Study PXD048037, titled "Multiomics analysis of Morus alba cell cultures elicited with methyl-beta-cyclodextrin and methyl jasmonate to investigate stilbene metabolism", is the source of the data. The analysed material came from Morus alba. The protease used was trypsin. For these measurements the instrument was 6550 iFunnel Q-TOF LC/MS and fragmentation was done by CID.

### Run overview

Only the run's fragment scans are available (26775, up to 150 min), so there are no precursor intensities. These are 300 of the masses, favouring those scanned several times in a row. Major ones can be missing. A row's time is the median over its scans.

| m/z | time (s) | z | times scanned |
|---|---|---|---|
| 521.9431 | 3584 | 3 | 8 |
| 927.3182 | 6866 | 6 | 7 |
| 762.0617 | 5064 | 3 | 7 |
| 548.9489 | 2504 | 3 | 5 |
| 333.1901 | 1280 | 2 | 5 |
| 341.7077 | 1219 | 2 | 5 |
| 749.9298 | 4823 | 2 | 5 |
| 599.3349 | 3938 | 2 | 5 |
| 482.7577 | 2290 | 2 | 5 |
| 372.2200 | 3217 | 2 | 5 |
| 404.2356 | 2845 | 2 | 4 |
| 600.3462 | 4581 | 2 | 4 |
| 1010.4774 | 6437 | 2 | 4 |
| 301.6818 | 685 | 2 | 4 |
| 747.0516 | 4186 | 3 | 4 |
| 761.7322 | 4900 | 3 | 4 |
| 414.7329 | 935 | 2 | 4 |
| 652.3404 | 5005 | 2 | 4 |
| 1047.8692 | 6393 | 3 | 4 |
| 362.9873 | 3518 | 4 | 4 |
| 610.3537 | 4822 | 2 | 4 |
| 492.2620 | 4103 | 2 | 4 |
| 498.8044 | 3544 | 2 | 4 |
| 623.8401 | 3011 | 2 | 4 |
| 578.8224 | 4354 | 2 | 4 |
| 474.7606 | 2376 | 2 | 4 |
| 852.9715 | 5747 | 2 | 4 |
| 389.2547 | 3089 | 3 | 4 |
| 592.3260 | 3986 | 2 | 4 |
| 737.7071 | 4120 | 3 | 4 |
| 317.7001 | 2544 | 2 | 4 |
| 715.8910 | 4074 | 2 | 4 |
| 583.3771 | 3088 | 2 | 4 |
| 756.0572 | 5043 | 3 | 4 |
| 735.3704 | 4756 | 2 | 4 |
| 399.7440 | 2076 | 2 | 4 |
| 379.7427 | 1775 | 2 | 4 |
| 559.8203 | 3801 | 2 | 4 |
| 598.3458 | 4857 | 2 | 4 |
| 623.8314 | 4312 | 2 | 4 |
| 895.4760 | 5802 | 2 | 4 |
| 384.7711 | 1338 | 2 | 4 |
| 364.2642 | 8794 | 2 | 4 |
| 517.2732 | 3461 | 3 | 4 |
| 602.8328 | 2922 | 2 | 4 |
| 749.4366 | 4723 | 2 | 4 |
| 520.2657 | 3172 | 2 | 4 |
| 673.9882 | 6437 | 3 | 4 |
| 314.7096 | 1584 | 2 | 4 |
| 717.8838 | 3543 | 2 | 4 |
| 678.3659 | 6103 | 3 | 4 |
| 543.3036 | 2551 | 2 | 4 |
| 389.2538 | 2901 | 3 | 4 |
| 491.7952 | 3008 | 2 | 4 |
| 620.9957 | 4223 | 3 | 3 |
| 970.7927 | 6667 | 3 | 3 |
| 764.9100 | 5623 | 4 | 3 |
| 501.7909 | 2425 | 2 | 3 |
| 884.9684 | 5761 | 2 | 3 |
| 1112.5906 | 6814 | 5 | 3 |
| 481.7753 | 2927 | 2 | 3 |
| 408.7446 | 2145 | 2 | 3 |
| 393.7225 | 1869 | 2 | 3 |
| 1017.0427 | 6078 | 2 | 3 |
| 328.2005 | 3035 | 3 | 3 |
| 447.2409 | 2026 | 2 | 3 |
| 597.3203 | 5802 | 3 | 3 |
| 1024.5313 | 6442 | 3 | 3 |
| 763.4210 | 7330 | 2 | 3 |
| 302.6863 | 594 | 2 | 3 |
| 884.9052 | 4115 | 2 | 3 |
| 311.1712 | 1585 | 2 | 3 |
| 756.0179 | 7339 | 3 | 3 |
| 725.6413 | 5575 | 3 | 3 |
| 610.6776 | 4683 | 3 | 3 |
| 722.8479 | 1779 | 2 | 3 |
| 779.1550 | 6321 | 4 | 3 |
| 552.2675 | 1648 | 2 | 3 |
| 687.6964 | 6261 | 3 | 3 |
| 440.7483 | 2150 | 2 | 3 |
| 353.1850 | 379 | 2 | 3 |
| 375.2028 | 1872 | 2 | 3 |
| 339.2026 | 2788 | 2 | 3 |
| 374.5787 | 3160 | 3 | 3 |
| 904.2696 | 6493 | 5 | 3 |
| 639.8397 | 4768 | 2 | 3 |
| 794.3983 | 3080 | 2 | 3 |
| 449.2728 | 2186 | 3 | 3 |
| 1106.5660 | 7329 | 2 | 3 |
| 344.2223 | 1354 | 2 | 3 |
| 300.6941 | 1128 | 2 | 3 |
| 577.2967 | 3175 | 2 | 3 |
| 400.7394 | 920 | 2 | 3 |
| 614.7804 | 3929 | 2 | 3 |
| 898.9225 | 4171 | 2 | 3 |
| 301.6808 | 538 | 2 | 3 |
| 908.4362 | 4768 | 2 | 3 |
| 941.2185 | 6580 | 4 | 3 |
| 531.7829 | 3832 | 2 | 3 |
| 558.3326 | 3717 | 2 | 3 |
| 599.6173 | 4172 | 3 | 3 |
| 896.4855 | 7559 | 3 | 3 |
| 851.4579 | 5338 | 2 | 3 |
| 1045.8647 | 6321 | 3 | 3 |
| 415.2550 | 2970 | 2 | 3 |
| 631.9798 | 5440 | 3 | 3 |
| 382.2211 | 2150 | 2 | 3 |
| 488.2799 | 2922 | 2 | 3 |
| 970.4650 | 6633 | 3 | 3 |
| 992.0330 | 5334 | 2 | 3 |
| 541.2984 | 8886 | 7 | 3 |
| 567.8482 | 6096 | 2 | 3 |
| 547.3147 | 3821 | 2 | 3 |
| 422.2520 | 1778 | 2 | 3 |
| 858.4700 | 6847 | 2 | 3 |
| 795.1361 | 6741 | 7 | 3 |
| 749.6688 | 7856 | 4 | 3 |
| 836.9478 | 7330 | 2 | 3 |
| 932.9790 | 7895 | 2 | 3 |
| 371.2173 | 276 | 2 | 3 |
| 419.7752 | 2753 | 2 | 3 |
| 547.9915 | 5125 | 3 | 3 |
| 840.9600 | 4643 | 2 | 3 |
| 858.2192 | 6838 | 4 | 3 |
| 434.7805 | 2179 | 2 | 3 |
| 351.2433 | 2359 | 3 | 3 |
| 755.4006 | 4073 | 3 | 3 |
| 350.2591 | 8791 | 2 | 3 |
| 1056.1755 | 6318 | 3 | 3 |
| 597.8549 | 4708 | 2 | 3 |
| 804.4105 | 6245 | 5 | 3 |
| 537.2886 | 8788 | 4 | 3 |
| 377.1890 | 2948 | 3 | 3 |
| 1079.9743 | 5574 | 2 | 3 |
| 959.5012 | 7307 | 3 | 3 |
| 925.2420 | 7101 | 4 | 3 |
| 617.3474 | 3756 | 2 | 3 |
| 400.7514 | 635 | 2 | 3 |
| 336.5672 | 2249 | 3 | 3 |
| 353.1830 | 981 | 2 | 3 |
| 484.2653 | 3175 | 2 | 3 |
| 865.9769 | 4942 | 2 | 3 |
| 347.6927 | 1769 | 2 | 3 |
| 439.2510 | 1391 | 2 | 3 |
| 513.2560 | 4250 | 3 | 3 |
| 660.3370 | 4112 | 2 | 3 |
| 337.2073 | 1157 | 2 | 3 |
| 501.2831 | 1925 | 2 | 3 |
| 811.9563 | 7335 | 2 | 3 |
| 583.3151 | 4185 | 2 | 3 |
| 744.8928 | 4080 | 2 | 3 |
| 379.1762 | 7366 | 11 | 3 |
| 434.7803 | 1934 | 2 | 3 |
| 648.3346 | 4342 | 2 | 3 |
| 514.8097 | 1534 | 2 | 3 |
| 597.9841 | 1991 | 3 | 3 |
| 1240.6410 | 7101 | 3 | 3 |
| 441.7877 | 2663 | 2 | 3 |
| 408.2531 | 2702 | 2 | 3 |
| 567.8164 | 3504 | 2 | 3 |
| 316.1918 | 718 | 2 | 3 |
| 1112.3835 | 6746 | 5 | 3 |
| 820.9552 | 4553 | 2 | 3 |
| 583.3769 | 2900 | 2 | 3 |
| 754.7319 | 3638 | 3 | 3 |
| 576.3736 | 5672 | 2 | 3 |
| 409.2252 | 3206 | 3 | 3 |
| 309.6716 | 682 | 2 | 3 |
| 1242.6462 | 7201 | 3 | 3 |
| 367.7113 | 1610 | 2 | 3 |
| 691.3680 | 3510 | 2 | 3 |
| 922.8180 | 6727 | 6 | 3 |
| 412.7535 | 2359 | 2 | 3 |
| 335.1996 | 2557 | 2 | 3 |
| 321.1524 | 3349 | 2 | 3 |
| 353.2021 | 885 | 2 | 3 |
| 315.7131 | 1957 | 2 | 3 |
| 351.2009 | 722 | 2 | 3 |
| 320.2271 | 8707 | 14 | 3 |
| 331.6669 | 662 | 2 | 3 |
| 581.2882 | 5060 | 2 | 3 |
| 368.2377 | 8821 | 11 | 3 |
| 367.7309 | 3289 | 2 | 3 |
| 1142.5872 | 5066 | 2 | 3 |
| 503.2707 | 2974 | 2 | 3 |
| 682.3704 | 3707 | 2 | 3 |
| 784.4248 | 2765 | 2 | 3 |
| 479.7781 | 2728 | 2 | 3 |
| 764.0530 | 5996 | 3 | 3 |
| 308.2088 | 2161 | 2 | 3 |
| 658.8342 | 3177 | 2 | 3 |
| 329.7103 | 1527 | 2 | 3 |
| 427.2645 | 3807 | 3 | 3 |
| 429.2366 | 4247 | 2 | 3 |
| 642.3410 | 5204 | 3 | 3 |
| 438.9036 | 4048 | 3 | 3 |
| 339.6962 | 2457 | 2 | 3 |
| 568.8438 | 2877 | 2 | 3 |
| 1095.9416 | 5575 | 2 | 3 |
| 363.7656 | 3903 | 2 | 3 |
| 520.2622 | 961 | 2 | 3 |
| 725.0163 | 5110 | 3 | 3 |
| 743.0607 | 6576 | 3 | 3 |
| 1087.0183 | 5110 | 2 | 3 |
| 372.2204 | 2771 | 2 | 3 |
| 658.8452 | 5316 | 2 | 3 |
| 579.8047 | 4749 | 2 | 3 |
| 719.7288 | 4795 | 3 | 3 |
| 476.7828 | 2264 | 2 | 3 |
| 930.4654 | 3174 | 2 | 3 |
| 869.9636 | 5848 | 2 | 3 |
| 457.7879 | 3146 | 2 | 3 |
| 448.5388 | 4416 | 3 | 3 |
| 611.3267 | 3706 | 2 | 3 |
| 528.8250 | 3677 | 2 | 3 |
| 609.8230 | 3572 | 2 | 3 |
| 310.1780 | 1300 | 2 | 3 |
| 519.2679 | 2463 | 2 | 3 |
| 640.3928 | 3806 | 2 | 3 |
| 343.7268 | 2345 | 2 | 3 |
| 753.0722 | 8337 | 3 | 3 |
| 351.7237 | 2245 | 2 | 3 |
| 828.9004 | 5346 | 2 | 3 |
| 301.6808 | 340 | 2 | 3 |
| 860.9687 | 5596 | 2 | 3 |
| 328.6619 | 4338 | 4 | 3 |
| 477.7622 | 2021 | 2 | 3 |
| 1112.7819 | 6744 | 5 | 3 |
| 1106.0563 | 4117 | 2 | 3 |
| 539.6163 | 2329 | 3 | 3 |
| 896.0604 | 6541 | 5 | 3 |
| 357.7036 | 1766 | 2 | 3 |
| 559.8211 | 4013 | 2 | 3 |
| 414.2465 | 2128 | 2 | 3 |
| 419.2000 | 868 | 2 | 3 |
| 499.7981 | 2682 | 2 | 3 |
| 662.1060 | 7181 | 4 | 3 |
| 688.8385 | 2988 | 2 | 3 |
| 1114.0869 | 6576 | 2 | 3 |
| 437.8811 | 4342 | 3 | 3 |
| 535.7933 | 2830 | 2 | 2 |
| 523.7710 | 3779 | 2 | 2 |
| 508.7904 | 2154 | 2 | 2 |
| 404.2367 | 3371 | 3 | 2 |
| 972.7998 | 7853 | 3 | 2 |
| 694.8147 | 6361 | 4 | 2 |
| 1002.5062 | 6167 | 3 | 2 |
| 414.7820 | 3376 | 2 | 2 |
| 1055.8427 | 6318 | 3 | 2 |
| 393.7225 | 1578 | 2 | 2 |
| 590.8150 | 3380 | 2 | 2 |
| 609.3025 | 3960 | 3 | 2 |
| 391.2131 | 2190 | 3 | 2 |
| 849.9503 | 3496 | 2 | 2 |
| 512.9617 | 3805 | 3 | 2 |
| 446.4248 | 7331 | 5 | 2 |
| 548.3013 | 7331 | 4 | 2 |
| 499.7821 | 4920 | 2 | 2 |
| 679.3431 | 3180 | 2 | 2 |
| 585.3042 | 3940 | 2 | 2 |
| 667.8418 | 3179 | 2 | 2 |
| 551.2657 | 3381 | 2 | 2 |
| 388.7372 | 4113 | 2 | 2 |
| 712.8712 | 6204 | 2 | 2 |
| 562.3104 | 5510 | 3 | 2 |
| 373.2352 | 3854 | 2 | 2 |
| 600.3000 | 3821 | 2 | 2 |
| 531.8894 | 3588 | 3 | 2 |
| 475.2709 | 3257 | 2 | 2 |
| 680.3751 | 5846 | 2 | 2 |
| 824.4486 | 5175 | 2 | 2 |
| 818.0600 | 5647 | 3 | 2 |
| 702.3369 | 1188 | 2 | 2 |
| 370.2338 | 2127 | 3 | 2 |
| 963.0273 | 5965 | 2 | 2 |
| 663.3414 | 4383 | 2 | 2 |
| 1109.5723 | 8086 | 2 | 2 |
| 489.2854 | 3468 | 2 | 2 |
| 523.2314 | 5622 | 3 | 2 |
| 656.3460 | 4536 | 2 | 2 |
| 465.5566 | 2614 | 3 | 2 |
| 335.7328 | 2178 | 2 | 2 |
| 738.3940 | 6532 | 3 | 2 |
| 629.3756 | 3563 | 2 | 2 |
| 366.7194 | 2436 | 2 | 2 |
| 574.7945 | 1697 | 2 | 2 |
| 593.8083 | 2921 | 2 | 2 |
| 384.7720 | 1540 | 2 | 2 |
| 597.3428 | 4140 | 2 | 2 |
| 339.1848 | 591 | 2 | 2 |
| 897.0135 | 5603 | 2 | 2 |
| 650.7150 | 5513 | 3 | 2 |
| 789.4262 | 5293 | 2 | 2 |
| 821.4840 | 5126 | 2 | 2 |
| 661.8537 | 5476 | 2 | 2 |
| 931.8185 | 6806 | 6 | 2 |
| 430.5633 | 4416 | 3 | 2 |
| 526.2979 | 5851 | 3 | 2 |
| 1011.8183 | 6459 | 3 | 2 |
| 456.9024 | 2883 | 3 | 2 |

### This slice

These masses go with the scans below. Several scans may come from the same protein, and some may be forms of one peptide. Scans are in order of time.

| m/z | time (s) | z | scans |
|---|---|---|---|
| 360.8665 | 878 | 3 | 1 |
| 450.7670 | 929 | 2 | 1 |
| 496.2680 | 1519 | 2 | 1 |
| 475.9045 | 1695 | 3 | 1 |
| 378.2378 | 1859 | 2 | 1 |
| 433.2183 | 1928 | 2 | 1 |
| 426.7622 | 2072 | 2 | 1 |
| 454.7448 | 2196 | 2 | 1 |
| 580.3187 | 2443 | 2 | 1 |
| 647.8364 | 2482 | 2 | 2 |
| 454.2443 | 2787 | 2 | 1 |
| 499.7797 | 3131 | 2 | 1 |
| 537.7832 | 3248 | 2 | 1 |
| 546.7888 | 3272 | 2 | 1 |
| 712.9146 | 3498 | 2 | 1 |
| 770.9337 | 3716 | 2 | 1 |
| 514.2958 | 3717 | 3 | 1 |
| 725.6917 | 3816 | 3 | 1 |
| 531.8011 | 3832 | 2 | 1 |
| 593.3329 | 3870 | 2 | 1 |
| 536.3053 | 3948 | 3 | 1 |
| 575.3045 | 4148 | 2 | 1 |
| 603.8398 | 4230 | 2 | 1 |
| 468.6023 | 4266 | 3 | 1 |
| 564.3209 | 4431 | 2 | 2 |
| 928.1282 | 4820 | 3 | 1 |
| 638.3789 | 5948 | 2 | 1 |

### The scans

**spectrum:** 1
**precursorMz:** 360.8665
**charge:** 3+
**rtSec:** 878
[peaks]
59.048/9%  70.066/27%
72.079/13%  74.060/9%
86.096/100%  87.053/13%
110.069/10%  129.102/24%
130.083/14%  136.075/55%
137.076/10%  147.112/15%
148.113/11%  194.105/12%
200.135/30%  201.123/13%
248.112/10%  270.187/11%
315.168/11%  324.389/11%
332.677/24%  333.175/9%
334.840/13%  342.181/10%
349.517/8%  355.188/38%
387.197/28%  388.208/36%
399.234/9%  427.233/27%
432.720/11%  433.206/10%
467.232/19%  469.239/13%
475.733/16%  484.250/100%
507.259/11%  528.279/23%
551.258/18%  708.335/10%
Candidate sequences:
1. LNNQHDVLK, probability 95%
From: Ankyrin repeat domain-containing protein 2 (L484_013768, W9QLS3, Morus notabilis)
Peak labels: 147.112 (y1) | 74.060 (y1(2+)) | 427.233 (y7(2+)) | 484.250 (y8(2+)) | 342.181 (b3) | 129.102 (y1-H2O) | 475.733 (y8-NH3(2+)) | 355.188 (parent-NH3(3+)) | 72.079 (imm(V)) | 86.096 (imm(L/I)) | 110.069 (imm(H))

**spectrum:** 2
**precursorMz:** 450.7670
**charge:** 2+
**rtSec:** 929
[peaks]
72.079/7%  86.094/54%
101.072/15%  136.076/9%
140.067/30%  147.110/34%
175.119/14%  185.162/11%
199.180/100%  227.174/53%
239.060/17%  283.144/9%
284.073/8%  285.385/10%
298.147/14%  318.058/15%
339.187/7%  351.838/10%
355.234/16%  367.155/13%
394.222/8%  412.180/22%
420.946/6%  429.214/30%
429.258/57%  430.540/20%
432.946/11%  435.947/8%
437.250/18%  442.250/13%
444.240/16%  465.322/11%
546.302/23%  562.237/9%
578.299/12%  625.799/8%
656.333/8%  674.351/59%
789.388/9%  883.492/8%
Candidate sequences:
1. ILGAENKR, probability 30%
2. LIQEK[+43.0058]AR, probability 30%
3. none of these, probability 40%
Peak labels (best match): 175.119 (y1) | 546.302 (y4) | 674.351 (y6) | 394.222 (y7(2+)) | 227.174 (b2) | 355.234 (b4) | 199.180 (a2) | 442.250 (parent-NH3(2+)) | 86.094 (imm(L/I))

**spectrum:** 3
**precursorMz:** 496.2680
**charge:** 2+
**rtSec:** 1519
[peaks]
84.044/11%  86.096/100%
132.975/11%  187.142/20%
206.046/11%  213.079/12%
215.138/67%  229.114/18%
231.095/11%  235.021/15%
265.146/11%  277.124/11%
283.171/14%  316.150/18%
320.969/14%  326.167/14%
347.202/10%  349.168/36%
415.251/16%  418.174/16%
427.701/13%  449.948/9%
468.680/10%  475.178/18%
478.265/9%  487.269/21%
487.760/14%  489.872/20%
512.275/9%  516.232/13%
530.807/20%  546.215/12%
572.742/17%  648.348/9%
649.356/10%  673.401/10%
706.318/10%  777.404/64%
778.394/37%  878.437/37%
Candidate sequences:
1. LTEVTVSDK, probability 99%
From: Putative Xaa-Pro aminopeptidase P (L484_009039, W9RAY7, Morus notabilis)
Peak labels: 349.168 (y3) | 648.348 (y6) | 878.437 (y8) | 215.138 (b2) | 326.167 (b3-H2O) | 187.142 (a2) | 229.114 (EV internal) | 231.095 (TE internal) | 84.044 (imm(E-H2O)) | 86.096 (imm(L/I))

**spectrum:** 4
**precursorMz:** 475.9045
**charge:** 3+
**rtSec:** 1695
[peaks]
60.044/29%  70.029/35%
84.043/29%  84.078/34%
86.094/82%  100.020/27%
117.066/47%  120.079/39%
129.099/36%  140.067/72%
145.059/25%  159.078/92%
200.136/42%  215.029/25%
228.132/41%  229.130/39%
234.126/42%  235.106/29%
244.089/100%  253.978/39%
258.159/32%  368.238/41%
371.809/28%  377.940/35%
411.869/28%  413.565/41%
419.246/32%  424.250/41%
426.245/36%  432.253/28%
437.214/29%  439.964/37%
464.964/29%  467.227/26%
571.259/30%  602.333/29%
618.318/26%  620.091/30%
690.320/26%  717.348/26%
Candidate sequences: none found

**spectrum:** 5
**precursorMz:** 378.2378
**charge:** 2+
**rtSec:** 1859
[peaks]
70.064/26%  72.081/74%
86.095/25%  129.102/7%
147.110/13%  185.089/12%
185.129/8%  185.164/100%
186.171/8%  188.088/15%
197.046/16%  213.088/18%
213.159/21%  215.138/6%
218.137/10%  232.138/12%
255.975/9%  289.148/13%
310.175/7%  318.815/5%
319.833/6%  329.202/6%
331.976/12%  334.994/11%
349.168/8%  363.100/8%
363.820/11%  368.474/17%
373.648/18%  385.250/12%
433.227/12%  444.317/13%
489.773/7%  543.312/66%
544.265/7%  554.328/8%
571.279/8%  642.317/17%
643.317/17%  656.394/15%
Candidate sequences:
1. VIGPLEK, probability 75%
2. none of these, probability 25%
From: Large ribosomal subunit protein bL21m (L484_014511, W9S9K8, Morus notabilis), if the peptide is right
Peak labels: 147.110 (y1) | 543.312 (y5) | 656.394 (y6) | 213.159 (b2) | 129.102 (y1-H2O) | 185.164 (a2) | 70.064 (imm(P)) | 72.081 (imm(V)) | 86.095 (imm(L/I))

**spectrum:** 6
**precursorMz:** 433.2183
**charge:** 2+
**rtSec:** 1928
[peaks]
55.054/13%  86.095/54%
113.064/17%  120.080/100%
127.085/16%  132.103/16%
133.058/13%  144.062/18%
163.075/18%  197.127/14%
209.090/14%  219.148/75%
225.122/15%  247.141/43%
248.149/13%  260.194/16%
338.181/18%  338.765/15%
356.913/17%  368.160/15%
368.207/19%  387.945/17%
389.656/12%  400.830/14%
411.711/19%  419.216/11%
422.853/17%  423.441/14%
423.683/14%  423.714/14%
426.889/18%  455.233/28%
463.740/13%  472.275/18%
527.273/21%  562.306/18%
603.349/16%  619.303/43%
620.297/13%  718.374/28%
Candidate sequences:
1. FVEDVEK, probability 75%
2. none of these, probability 25%
From: methionine--tRNA ligase (L484_026341, W9RL43, Morus notabilis), if the peptide is right
Peak labels: 619.303 (y5) | 718.374 (y6) | 247.141 (b2) | 219.148 (a2) | 120.080 (imm(F))

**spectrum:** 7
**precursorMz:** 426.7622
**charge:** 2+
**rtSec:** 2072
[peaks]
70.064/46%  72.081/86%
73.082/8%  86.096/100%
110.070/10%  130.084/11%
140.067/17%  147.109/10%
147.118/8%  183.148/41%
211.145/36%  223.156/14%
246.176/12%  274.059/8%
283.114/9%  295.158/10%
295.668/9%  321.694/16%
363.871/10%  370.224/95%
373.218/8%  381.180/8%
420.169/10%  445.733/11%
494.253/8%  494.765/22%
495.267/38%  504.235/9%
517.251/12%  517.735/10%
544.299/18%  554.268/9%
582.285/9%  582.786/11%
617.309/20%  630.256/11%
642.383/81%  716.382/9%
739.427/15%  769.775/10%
Candidate sequences:
1. IPPVAEVK, probability 60%
2. none of these, probability 40%
From: Formamidase (L484_005911, W9QLK7, Morus notabilis), if the peptide is right
Peak labels: 642.383 (y6) | 321.694 (y6(2+)) | 739.427 (y7) | 370.224 (y7(2+)) | 211.145 (b2) | 130.084 (y1-NH3) | 183.148 (a2) | 70.064 (imm(P)) | 72.081 (imm(V)) | 86.096 (imm(L/I)) | 73.082 (imm(V) iso1)

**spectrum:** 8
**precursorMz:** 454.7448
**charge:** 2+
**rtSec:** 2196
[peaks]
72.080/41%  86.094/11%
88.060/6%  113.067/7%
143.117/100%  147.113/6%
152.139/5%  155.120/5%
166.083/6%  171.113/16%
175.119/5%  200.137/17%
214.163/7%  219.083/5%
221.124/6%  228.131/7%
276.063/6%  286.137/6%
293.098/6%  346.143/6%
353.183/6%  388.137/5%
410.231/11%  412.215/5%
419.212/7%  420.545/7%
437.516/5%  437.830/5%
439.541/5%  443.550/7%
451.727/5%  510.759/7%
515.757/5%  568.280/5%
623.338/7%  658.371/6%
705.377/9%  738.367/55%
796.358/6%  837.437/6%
Candidate sequences:
1. AVDFTVEK, probability 85%
2. none of these, probability 15%
From: Xanthoxin dehydrogenase (L484_008603, W9RU72, Morus notabilis)
Peak labels: 147.113 (y1) | 623.338 (y5) | 738.367 (y6) | 837.437 (y7) | 171.113 (b2) | 286.137 (b3) | 143.117 (a2) | 72.080 (imm(V))

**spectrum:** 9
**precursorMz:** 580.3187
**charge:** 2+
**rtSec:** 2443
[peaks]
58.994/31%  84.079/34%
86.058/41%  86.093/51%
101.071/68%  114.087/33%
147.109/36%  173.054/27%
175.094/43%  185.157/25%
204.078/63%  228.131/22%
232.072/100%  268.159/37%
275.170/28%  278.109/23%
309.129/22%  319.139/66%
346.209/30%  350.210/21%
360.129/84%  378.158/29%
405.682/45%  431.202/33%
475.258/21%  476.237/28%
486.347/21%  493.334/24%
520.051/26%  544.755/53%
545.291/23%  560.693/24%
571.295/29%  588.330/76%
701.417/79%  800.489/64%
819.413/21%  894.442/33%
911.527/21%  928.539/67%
Candidate sequences:
1. C[+57.0215]AQVLLEAGAK, probability 90%
From: Ankyrin repeat domain-containing protein 2 (L484_013768, W9QLS3, Morus notabilis)
Peak labels: 275.170 (y3) | 346.209 (y4) | 475.258 (y5) | 588.330 (y6) | 701.417 (y7) | 800.489 (y8) | 928.539 (y9) | 232.072 (b2) | 360.129 (b3) | 911.527 (y9-NH3) | 204.078 (a2) | 571.295 (parent-H2O(2+)) | 228.131 (QV internal) | 84.079 (imm(K-NH3)) | 86.093 (imm(L/I)) | 101.071 (imm(Q))

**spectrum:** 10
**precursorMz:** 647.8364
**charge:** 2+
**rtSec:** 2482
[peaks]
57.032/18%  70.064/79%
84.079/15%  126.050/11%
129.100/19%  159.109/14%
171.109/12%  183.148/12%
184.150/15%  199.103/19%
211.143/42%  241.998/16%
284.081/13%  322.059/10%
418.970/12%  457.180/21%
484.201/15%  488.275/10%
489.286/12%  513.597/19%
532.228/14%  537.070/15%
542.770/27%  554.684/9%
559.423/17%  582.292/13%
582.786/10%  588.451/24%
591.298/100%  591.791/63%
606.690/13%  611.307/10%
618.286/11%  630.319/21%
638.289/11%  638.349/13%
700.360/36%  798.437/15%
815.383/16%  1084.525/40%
Candidate sequences:
1. IPPTADPDALER, probability 90%
From: Peptidase M20 dimerisation domain-containing protein (L484_002939, W9R3V0, Morus notabilis)
Peak labels: 488.275 (y4) | 700.360 (y6) | 815.383 (y7) | 1084.525 (y10) | 542.770 (y10(2+)) | 591.298 (y11(2+)) | 211.143 (b2) | 582.292 (y11-H2O(2+)) | 582.786 (y11-NH3(2+)) | 183.148 (a2) | 70.064 (imm(P))

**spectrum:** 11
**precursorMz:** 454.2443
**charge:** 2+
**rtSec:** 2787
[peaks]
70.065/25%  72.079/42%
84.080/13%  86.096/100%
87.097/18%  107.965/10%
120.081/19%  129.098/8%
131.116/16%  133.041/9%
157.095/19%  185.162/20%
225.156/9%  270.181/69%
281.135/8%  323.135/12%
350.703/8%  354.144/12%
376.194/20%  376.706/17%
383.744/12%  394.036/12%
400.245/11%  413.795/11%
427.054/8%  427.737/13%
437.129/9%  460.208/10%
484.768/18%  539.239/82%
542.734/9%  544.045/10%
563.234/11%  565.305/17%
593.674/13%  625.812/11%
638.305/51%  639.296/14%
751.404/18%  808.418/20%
Candidate sequences:
1. VGIVFC[+57.0215]GR, probability 98%
From: Pyrophosphate--fructose 6-phosphate 1-phosphotransferase subunit alpha (PFP-ALPHA, W9QWQ4, Morus notabilis)
Peak labels: 539.239 (y4) | 638.305 (y5) | 751.404 (y6) | 376.194 (y6(2+)) | 808.418 (y7) | 157.095 (b2) | 270.181 (b3) | 72.079 (imm(V)) | 86.096 (imm(L/I)) | 120.081 (imm(F)) | 133.041 (imm(C(cam)))

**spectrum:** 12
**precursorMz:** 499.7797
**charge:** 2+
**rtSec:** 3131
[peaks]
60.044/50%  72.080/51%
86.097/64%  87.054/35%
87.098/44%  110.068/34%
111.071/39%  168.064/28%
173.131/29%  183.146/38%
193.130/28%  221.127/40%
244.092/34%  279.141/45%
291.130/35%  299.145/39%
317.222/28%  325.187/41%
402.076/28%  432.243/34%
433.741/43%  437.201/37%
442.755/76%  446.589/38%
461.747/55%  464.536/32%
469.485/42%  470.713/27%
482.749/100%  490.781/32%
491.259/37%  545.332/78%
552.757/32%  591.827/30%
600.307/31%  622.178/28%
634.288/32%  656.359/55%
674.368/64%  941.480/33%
Candidate sequences:
1. NPIELDGLK, probability 99%
From: Putative Xaa-Pro aminopeptidase P (L484_009039, W9RAY7, Morus notabilis)
Peak labels: 317.222 (y3) | 432.243 (y4) | 545.332 (y5) | 674.368 (y6) | 442.755 (y8(2+)) | 325.187 (b3) | 656.359 (y6-H2O) | 437.201 (b4-NH3) | 87.054 (a1) | 490.781 (parent-H2O(2+)) | 491.259 (parent-NH3(2+)) | 86.097 (imm(L/I))

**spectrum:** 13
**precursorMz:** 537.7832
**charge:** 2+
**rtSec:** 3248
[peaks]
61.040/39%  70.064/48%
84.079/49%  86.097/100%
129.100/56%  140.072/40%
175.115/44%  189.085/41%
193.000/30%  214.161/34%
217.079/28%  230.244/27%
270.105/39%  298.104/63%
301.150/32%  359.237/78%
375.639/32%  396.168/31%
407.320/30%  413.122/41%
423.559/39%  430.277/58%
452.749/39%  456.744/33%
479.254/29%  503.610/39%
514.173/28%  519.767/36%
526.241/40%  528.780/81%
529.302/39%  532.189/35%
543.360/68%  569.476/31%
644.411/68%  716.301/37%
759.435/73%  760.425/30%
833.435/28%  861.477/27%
Candidate sequences:
1. [+42.0106]-GDTDTLAALR, probability 90%
From: Putative Xaa-Pro aminopeptidase P (L484_009039, W9RAY7, Morus notabilis)
Peak labels: 359.237 (y3) | 430.277 (y4) | 543.360 (y5) | 644.411 (y6) | 759.435 (y7) | 532.189 (b5) | 716.301 (b7) | 479.254 (y9-H2O(2+)) | 298.104 (b3-H2O) | 413.122 (b4-H2O) | 514.173 (b5-H2O) | 528.780 (parent-H2O(2+)) | 189.085 (DT-CO internal) | 217.079 (DT internal) | 86.097 (imm(L/I))

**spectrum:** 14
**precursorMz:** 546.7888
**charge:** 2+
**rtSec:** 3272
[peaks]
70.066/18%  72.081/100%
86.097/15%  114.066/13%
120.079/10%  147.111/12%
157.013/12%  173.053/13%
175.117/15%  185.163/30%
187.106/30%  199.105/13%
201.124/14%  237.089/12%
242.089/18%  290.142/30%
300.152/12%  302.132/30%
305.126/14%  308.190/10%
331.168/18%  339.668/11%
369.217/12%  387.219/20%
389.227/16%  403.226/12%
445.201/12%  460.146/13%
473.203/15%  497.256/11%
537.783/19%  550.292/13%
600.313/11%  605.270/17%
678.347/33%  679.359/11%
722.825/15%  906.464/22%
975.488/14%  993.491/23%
Candidate sequences:
1. VSDIQFLDR, probability 99%
From: Protein TOC75-3 (L484_025292, W9S4Z7, Morus notabilis)
Peak labels: 175.117 (y1) | 290.142 (y2) | 403.226 (y3) | 550.292 (y4) | 678.347 (y5) | 906.464 (y7) | 993.491 (y8) | 497.256 (y8(2+)) | 187.106 (b2) | 302.132 (b3) | 331.168 (y5-NH3(2+)) | 387.219 (y6-H2O(2+)) | 975.488 (y8-H2O) | 537.783 (parent-H2O(2+)) | 72.081 (imm(V)) | 86.097 (imm(L/I)) | 120.079 (imm(F))

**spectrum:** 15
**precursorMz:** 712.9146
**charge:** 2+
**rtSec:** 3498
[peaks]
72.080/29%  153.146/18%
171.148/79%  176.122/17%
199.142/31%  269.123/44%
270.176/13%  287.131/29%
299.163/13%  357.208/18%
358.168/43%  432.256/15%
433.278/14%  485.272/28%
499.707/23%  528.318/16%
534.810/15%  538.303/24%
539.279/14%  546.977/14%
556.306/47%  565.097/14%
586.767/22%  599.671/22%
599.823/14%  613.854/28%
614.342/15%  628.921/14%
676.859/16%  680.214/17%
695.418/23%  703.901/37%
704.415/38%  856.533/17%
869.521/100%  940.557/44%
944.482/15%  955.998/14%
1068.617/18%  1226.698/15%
Candidate sequences:
1. VVGTQAPVQLGSLR, probability 90%
From: Mediator of RNA polymerase II transcription subunit 14 (L484_024576, W9RI64, Morus notabilis)
Peak labels: 432.256 (y4) | 869.521 (y8) | 940.557 (y9) | 1068.617 (y10) | 534.810 (y10(2+)) | 1226.698 (y12) | 613.854 (y12(2+)) | 199.142 (b2) | 357.208 (b4) | 485.272 (b5) | 556.306 (b6) | 528.318 (y5-NH3) | 538.303 (b6-H2O) | 539.279 (b6-NH3) | 171.148 (a2) | 703.901 (parent-H2O(2+)) | 72.080 (imm(V))

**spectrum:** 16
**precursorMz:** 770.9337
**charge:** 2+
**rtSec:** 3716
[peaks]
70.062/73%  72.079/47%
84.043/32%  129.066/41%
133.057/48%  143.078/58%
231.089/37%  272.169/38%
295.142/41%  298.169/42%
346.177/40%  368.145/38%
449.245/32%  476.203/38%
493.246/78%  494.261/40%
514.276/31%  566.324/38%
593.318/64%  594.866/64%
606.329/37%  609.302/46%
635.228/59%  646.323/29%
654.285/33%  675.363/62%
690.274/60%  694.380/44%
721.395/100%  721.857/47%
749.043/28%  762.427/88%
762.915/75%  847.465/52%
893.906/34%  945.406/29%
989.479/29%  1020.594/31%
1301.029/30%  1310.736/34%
Candidate sequences:
1. VPLQQQQLLFNGR, probability 99%
From: DNA damage-inducible protein 1 (L484_023749, W9RCT4, Morus notabilis)
Peak labels: 346.177 (y3) | 493.246 (y4) | 606.329 (y5) | 847.465 (y7) | 721.395 (y12(2+)) | 566.324 (b5) | 694.380 (b6) | 72.079 (imm(V)) | 84.043 (imm(Q-NH3))

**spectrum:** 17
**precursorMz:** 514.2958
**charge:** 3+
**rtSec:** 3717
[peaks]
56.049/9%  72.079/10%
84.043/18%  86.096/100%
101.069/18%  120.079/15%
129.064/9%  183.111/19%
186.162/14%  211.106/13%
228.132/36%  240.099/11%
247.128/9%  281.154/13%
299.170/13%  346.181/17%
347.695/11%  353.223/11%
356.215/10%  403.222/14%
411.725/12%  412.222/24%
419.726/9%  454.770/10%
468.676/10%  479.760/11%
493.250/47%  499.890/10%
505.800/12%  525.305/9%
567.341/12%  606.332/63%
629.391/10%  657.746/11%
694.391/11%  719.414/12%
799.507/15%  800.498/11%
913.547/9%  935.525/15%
The same neutral mass as scan 16, at another charge and at about the same time. The peaks in common include scan 16's b6, y3, y4 and y5.
Candidate sequences:
1. VPLQQQQLLFNGR, probability 90%
From: DNA damage-inducible protein 1 (L484_023749, W9RCT4, Morus notabilis)
Peak labels: 346.181 (y3) | 493.250 (y4) | 247.128 (y4(2+)) | 606.332 (y5) | 719.414 (y6) | 694.391 (b6) | 935.525 (b8) | 479.760 (y8-NH3(2+)) | 72.079 (imm(V)) | 84.043 (imm(Q-NH3)) | 86.096 (imm(L/I)) | 101.069 (imm(Q)) | 120.079 (imm(F))

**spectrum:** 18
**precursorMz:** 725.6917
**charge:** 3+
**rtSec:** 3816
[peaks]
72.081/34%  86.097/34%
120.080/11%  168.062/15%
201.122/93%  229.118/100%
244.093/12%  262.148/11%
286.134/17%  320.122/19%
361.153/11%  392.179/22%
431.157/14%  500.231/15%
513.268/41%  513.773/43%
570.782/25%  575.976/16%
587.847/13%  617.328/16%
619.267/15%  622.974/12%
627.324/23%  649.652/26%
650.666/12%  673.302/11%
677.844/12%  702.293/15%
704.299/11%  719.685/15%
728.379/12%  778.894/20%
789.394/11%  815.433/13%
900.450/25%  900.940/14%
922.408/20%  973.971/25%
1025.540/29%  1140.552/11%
Candidate sequences:
1. VEFGDATTTLDPTDVHTISR, probability 90%
From: Pyrophosphate--fructose 6-phosphate 1-phosphotransferase subunit alpha (PFP-ALPHA, W9QWQ4, Morus notabilis)
Peak labels: 262.148 (y2) | 1025.540 (y9) | 513.268 (y9(2+)) | 1140.552 (y10) | 570.782 (y10(2+)) | 627.324 (y11(2+)) | 677.844 (y12(2+)) | 728.379 (y13(2+)) | 778.894 (y14(2+)) | 900.450 (y17(2+)) | 973.971 (y18(2+)) | 649.652 (y18(3+)) | 229.118 (b2) | 619.267 (b6) | 922.408 (b9) | 201.122 (a2) | 719.685 (parent-H2O(3+)) | 244.093 (GDA internal) | 320.122 (FGD internal) | 72.081 (imm(V)) | 86.097 (imm(L/I)) | 120.080 (imm(F)) | 513.773 (y9(2+) iso1)

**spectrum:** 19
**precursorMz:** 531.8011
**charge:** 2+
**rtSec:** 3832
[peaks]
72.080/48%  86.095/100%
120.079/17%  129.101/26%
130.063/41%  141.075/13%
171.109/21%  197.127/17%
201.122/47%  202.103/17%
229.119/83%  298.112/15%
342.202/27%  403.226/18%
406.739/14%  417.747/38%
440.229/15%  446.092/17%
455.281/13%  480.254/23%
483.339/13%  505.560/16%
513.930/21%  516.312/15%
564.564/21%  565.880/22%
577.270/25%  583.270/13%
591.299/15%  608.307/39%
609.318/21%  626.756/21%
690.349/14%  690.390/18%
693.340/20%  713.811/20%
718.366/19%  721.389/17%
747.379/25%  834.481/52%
Candidate sequences:
1. VELLQSFAR, probability 98%
From: ATP citrate synthase (L484_009247, W9S3Z1, Morus notabilis)
Peak labels: 480.254 (y4) | 608.307 (y5) | 721.389 (y6) | 834.481 (y7) | 417.747 (y7(2+)) | 229.119 (b2) | 342.202 (b3) | 455.281 (b4) | 591.299 (y5-NH3) | 201.122 (a2) | 72.080 (imm(V)) | 86.095 (imm(L/I)) | 120.079 (imm(F))

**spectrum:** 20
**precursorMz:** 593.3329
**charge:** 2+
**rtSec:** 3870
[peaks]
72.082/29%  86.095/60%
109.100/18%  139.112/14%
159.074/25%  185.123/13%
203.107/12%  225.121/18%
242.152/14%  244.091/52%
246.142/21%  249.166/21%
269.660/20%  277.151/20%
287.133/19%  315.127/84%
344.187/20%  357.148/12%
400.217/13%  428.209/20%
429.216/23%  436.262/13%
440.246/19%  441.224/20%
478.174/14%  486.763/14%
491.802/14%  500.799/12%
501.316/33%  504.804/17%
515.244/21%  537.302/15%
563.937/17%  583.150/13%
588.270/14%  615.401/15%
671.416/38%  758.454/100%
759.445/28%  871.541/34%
Candidate sequences: no confident match

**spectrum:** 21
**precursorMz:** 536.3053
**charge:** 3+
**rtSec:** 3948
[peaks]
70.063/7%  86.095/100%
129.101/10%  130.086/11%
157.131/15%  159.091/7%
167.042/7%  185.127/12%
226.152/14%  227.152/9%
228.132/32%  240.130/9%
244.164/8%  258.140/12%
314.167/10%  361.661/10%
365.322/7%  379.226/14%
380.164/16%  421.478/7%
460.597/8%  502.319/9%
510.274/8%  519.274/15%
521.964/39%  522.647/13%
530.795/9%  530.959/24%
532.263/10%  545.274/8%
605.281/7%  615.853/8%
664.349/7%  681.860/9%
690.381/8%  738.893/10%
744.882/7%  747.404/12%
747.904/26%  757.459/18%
Candidate sequences:
1. LNNQHDVLK[+43.0058]LLEK, probability 40%
2. none of these, probability 60%
From: Ankyrin repeat domain-containing protein 2 (L484_013768, W9QLS3, Morus notabilis), if the peptide is right
Peak labels: 502.319 (y4) | 690.381 (y11(2+)) | 747.404 (y12(2+)) | 228.132 (b2) | 361.661 (b6(2+)) | 129.101 (y1-H2O) | 130.086 (y1-NH3) | 258.140 (y2-H2O) | 681.860 (y11-NH3(2+)) | 738.893 (y12-NH3(2+)) | 380.164 (NQH internal) | 86.095 (imm(L/I))

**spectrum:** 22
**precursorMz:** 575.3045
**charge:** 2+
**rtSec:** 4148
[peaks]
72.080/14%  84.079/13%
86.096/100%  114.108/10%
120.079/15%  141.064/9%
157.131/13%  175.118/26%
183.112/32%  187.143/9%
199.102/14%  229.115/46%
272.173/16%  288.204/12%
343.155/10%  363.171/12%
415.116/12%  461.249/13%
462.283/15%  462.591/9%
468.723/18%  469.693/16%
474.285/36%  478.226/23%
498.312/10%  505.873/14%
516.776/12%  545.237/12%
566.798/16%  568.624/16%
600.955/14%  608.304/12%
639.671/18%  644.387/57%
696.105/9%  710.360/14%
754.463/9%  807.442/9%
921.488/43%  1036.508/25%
Candidate sequences:
1. IDNYGIWLR, probability 99%
From: 60S ribosomal protein L18a (L484_009910, W9QC04, Morus notabilis)
Peak labels: 175.118 (y1) | 288.204 (y2) | 474.285 (y3) | 644.387 (y5) | 807.442 (y6) | 921.488 (y7) | 461.249 (y7(2+)) | 1036.508 (y8) | 229.115 (b2) | 343.155 (b3) | 545.237 (b5-H2O) | 566.798 (parent-NH3(2+)) | 86.096 (imm(L/I))

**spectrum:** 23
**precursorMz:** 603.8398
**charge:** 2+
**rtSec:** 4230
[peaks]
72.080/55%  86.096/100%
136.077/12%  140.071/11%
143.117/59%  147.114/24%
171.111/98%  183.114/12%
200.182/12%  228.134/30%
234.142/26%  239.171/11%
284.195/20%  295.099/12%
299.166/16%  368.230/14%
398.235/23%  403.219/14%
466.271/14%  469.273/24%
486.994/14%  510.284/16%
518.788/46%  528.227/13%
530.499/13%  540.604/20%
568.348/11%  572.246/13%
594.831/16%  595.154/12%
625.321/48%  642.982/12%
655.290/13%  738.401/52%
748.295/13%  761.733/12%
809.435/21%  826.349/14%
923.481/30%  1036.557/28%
Candidate sequences:
1. AVLNAIDYLSK, probability 99%
From: Formamidase (L484_005911, W9QLK7, Morus notabilis)
Peak labels: 147.114 (y1) | 234.142 (y2) | 510.284 (y4) | 625.321 (y5) | 738.401 (y6) | 809.435 (y7) | 923.481 (y8) | 1036.557 (y9) | 518.788 (y9(2+)) | 171.111 (b2) | 284.195 (b3) | 398.235 (b4) | 469.273 (b5) | 143.117 (a2) | 594.831 (parent-H2O(2+)) | 228.134 (LN internal) | 299.166 (LNA internal) | 72.080 (imm(V)) | 86.096 (imm(L/I)) | 136.077 (imm(Y))

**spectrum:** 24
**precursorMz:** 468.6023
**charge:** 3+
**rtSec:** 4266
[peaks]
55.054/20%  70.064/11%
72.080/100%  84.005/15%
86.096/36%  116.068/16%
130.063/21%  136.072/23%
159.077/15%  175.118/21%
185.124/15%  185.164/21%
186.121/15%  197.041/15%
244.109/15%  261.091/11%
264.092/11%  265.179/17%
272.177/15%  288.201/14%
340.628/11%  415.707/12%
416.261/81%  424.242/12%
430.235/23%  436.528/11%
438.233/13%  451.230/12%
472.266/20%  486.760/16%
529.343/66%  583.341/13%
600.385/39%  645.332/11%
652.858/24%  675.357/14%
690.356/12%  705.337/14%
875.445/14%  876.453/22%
Candidate sequences:
1. VPHIGWNALQIR, probability 99%
From: Imidazole glycerol phosphate synthase hisHF (L484_008077, W9R2X5, Morus notabilis)
Peak labels: 175.118 (y1) | 288.201 (y2) | 416.261 (y3) | 529.343 (y4) | 265.179 (y4(2+)) | 600.385 (y5) | 652.858 (y11(2+)) | 875.445 (b8) | 438.233 (b8(2+)) | 244.109 (GW internal) | 70.064 (imm(P)) | 72.080 (imm(V)) | 86.096 (imm(L/I))

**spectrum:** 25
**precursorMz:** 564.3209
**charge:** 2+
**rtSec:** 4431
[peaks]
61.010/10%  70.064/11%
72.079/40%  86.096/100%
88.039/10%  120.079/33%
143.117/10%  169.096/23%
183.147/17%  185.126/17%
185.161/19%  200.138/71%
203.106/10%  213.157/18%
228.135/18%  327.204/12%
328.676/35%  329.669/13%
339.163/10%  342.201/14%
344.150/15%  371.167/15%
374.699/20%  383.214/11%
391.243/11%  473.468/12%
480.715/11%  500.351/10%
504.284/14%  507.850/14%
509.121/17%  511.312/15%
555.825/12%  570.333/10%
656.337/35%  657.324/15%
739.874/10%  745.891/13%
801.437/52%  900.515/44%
Candidate sequences:
1. NIVELAAELR, probability 60%
2. none of these, probability 40%
From: Protein TOC75-3 (L484_025292, W9S4Z7, Morus notabilis), if the peptide is right
Peak labels: 801.437 (y7) | 900.515 (y8) | 228.135 (b2) | 327.204 (b3) | 200.138 (a2) | 342.201 (IVE internal) | 72.079 (imm(V)) | 86.096 (imm(L/I))

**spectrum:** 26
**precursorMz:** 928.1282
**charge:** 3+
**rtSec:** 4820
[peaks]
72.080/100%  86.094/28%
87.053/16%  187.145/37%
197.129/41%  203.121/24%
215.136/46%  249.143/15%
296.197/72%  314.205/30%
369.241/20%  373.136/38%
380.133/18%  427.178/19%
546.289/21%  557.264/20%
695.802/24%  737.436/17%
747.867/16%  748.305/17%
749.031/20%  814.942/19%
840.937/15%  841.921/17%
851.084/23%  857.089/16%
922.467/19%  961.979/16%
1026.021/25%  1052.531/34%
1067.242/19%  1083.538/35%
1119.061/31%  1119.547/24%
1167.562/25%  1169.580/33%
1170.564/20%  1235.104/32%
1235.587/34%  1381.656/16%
Candidate sequences:
1. ITVMTADEQIVSLDVDPHETVENVK, probability 90%
From: DNA damage-inducible protein 1 (L484_023749, W9RCT4, Morus notabilis)
Peak labels: 1052.531 (y9) | 1167.562 (y10) | 1381.656 (y12) | 747.867 (y13(2+)) | 840.937 (y15(2+)) | 1026.021 (y18(2+)) | 1083.538 (y19(2+)) | 1119.061 (y20(2+)) | 1169.580 (y21(2+)) | 1235.104 (y22(2+)) | 215.136 (b2) | 314.205 (b3) | 546.289 (b5) | 197.129 (b2-H2O) | 296.197 (b3-H2O) | 187.145 (a2) | 922.467 (parent-NH3(3+)) | 373.136 (DEQ internal) | 72.080 (imm(V)) | 86.094 (imm(L/I))

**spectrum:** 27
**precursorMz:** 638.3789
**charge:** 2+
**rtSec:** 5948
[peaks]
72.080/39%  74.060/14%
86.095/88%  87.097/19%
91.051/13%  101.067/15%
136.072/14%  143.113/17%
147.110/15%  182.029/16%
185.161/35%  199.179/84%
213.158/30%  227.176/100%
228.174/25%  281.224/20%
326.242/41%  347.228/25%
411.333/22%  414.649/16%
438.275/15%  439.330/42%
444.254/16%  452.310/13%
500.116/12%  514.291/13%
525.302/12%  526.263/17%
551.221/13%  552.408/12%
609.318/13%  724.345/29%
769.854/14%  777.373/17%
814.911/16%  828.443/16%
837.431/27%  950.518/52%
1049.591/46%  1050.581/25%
Candidate sequences:
1. ILVLLDDFSIK, probability 99%
From: Dolichyl-diphosphooligosaccharide--protein glycosyltransferase 48 kDa subunit (L484_014630, W9QYI1, Morus notabilis)
Peak labels: 147.110 (y1) | 347.228 (y3) | 609.318 (y5) | 724.345 (y6) | 837.431 (y7) | 950.518 (y8) | 1049.591 (y9) | 525.302 (y9(2+)) | 227.176 (b2) | 326.242 (b3) | 439.330 (b4) | 552.408 (b5) | 199.179 (a2) | 411.333 (a4) | 213.158 (LV internal) | 72.080 (imm(V)) | 86.095 (imm(L/I)) | 87.097 (imm(L/I) iso1)

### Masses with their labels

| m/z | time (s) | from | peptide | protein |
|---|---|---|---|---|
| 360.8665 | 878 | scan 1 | LNNQHDVLK | Ankyrin repeat domain-containing protein 2 (W9QLS3) |
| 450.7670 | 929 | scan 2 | ILGAENKR (only a guess) | - |
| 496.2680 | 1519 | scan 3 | LTEVTVSDK | Putative Xaa-Pro aminopeptidase P (W9RAY7) |
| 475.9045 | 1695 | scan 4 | unassigned | - |
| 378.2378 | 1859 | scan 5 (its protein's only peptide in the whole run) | VIGPLEK (uncertain) | Large ribosomal subunit protein bL21m (W9S9K8), if the peptide is right (rests on one peptide) |
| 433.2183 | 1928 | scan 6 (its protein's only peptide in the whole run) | FVEDVEK (uncertain) | methionine--tRNA ligase (W9RL43), if the peptide is right (rests on one peptide) |
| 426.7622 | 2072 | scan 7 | IPPVAEVK (uncertain) | Formamidase (W9QLK7), if the peptide is right |
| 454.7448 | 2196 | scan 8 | AVDFTVEK | Xanthoxin dehydrogenase (W9RU72) |
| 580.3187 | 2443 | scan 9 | C[+57.0215]AQVLLEAGAK | Ankyrin repeat domain-containing protein 2 (W9QLS3) |
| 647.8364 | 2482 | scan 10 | IPPTADPDALER | Peptidase M20 dimerisation domain-containing protein (W9R3V0) |
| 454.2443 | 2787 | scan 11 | VGIVFC[+57.0215]GR | PFP-ALPHA |
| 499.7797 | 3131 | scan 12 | NPIELDGLK | Putative Xaa-Pro aminopeptidase P (W9RAY7) |
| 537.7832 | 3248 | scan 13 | [+42.0106]-GDTDTLAALR | Putative Xaa-Pro aminopeptidase P (W9RAY7) |
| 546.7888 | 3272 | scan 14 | VSDIQFLDR | Protein TOC75-3 (W9S4Z7) |
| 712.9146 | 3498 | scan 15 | VVGTQAPVQLGSLR | Mediator of RNA polymerase II transcription subunit 14 (W9RI64) |
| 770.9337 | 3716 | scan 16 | VPLQQQQLLFNGR | DNA damage-inducible protein 1 (W9RCT4) |
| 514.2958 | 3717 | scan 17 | VPLQQQQLLFNGR | DNA damage-inducible protein 1 (W9RCT4) |
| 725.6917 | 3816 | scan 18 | VEFGDATTTLDPTDVHTISR | PFP-ALPHA |
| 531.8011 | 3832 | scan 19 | VELLQSFAR | ATP citrate synthase (W9S3Z1) |
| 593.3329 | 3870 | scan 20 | unassigned | - |
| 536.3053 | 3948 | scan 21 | LNNQHDVLK[+43.0058]LLEK (only a guess) | Ankyrin repeat domain-containing protein 2 (W9QLS3), if the peptide is right |
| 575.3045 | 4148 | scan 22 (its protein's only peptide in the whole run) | IDNYGIWLR | 60S ribosomal protein L18a (W9QC04) (rests on one peptide) |
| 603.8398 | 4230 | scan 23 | AVLNAIDYLSK | Formamidase (W9QLK7) |
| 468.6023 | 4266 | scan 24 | VPHIGWNALQIR | Imidazole glycerol phosphate synthase hisHF (W9R2X5) |
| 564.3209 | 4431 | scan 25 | NIVELAAELR (uncertain) | Protein TOC75-3 (W9S4Z7), if the peptide is right |
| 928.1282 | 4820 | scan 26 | ITVMTADEQIVSLDVDPHETVENVK | DNA damage-inducible protein 1 (W9RCT4) |
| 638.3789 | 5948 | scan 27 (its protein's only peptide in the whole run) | ILVLLDDFSIK | Dolichyl-diphosphooligosaccharide--protein glycosyltransferase 48 kDa subunit (W9QYI1) (rests on one peptide) |

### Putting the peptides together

- Scans 1 and 9: 2 peptides of Ankyrin repeat domain-containing protein 2 (L484_013768, W9QLS3, Morus notabilis). These scans cover residues 354-364 and 414-422 of its 430 residues. Scan 21 may belong here too.
- Scans 3, 12 and 13: 3 peptides of Putative Xaa-Pro aminopeptidase P (L484_009039, W9RAY7, Morus notabilis). These scans cover residues 2-11, 325-333 and 399-407 of its 660 residues.
- Scans 11 and 18: 2 peptides of Pyrophosphate--fructose 6-phosphate 1-phosphotransferase subunit alpha (PFP-ALPHA, W9QWQ4, Morus notabilis). These scans cover residues 36-55 and 89-96 of its 631 residues.
- Scans 16, 17 and 26: 2 peptides of DNA damage-inducible protein 1 (L484_023749, W9RCT4, Morus notabilis). These scans cover residues 3-27 and 36-48 of its 475 residues.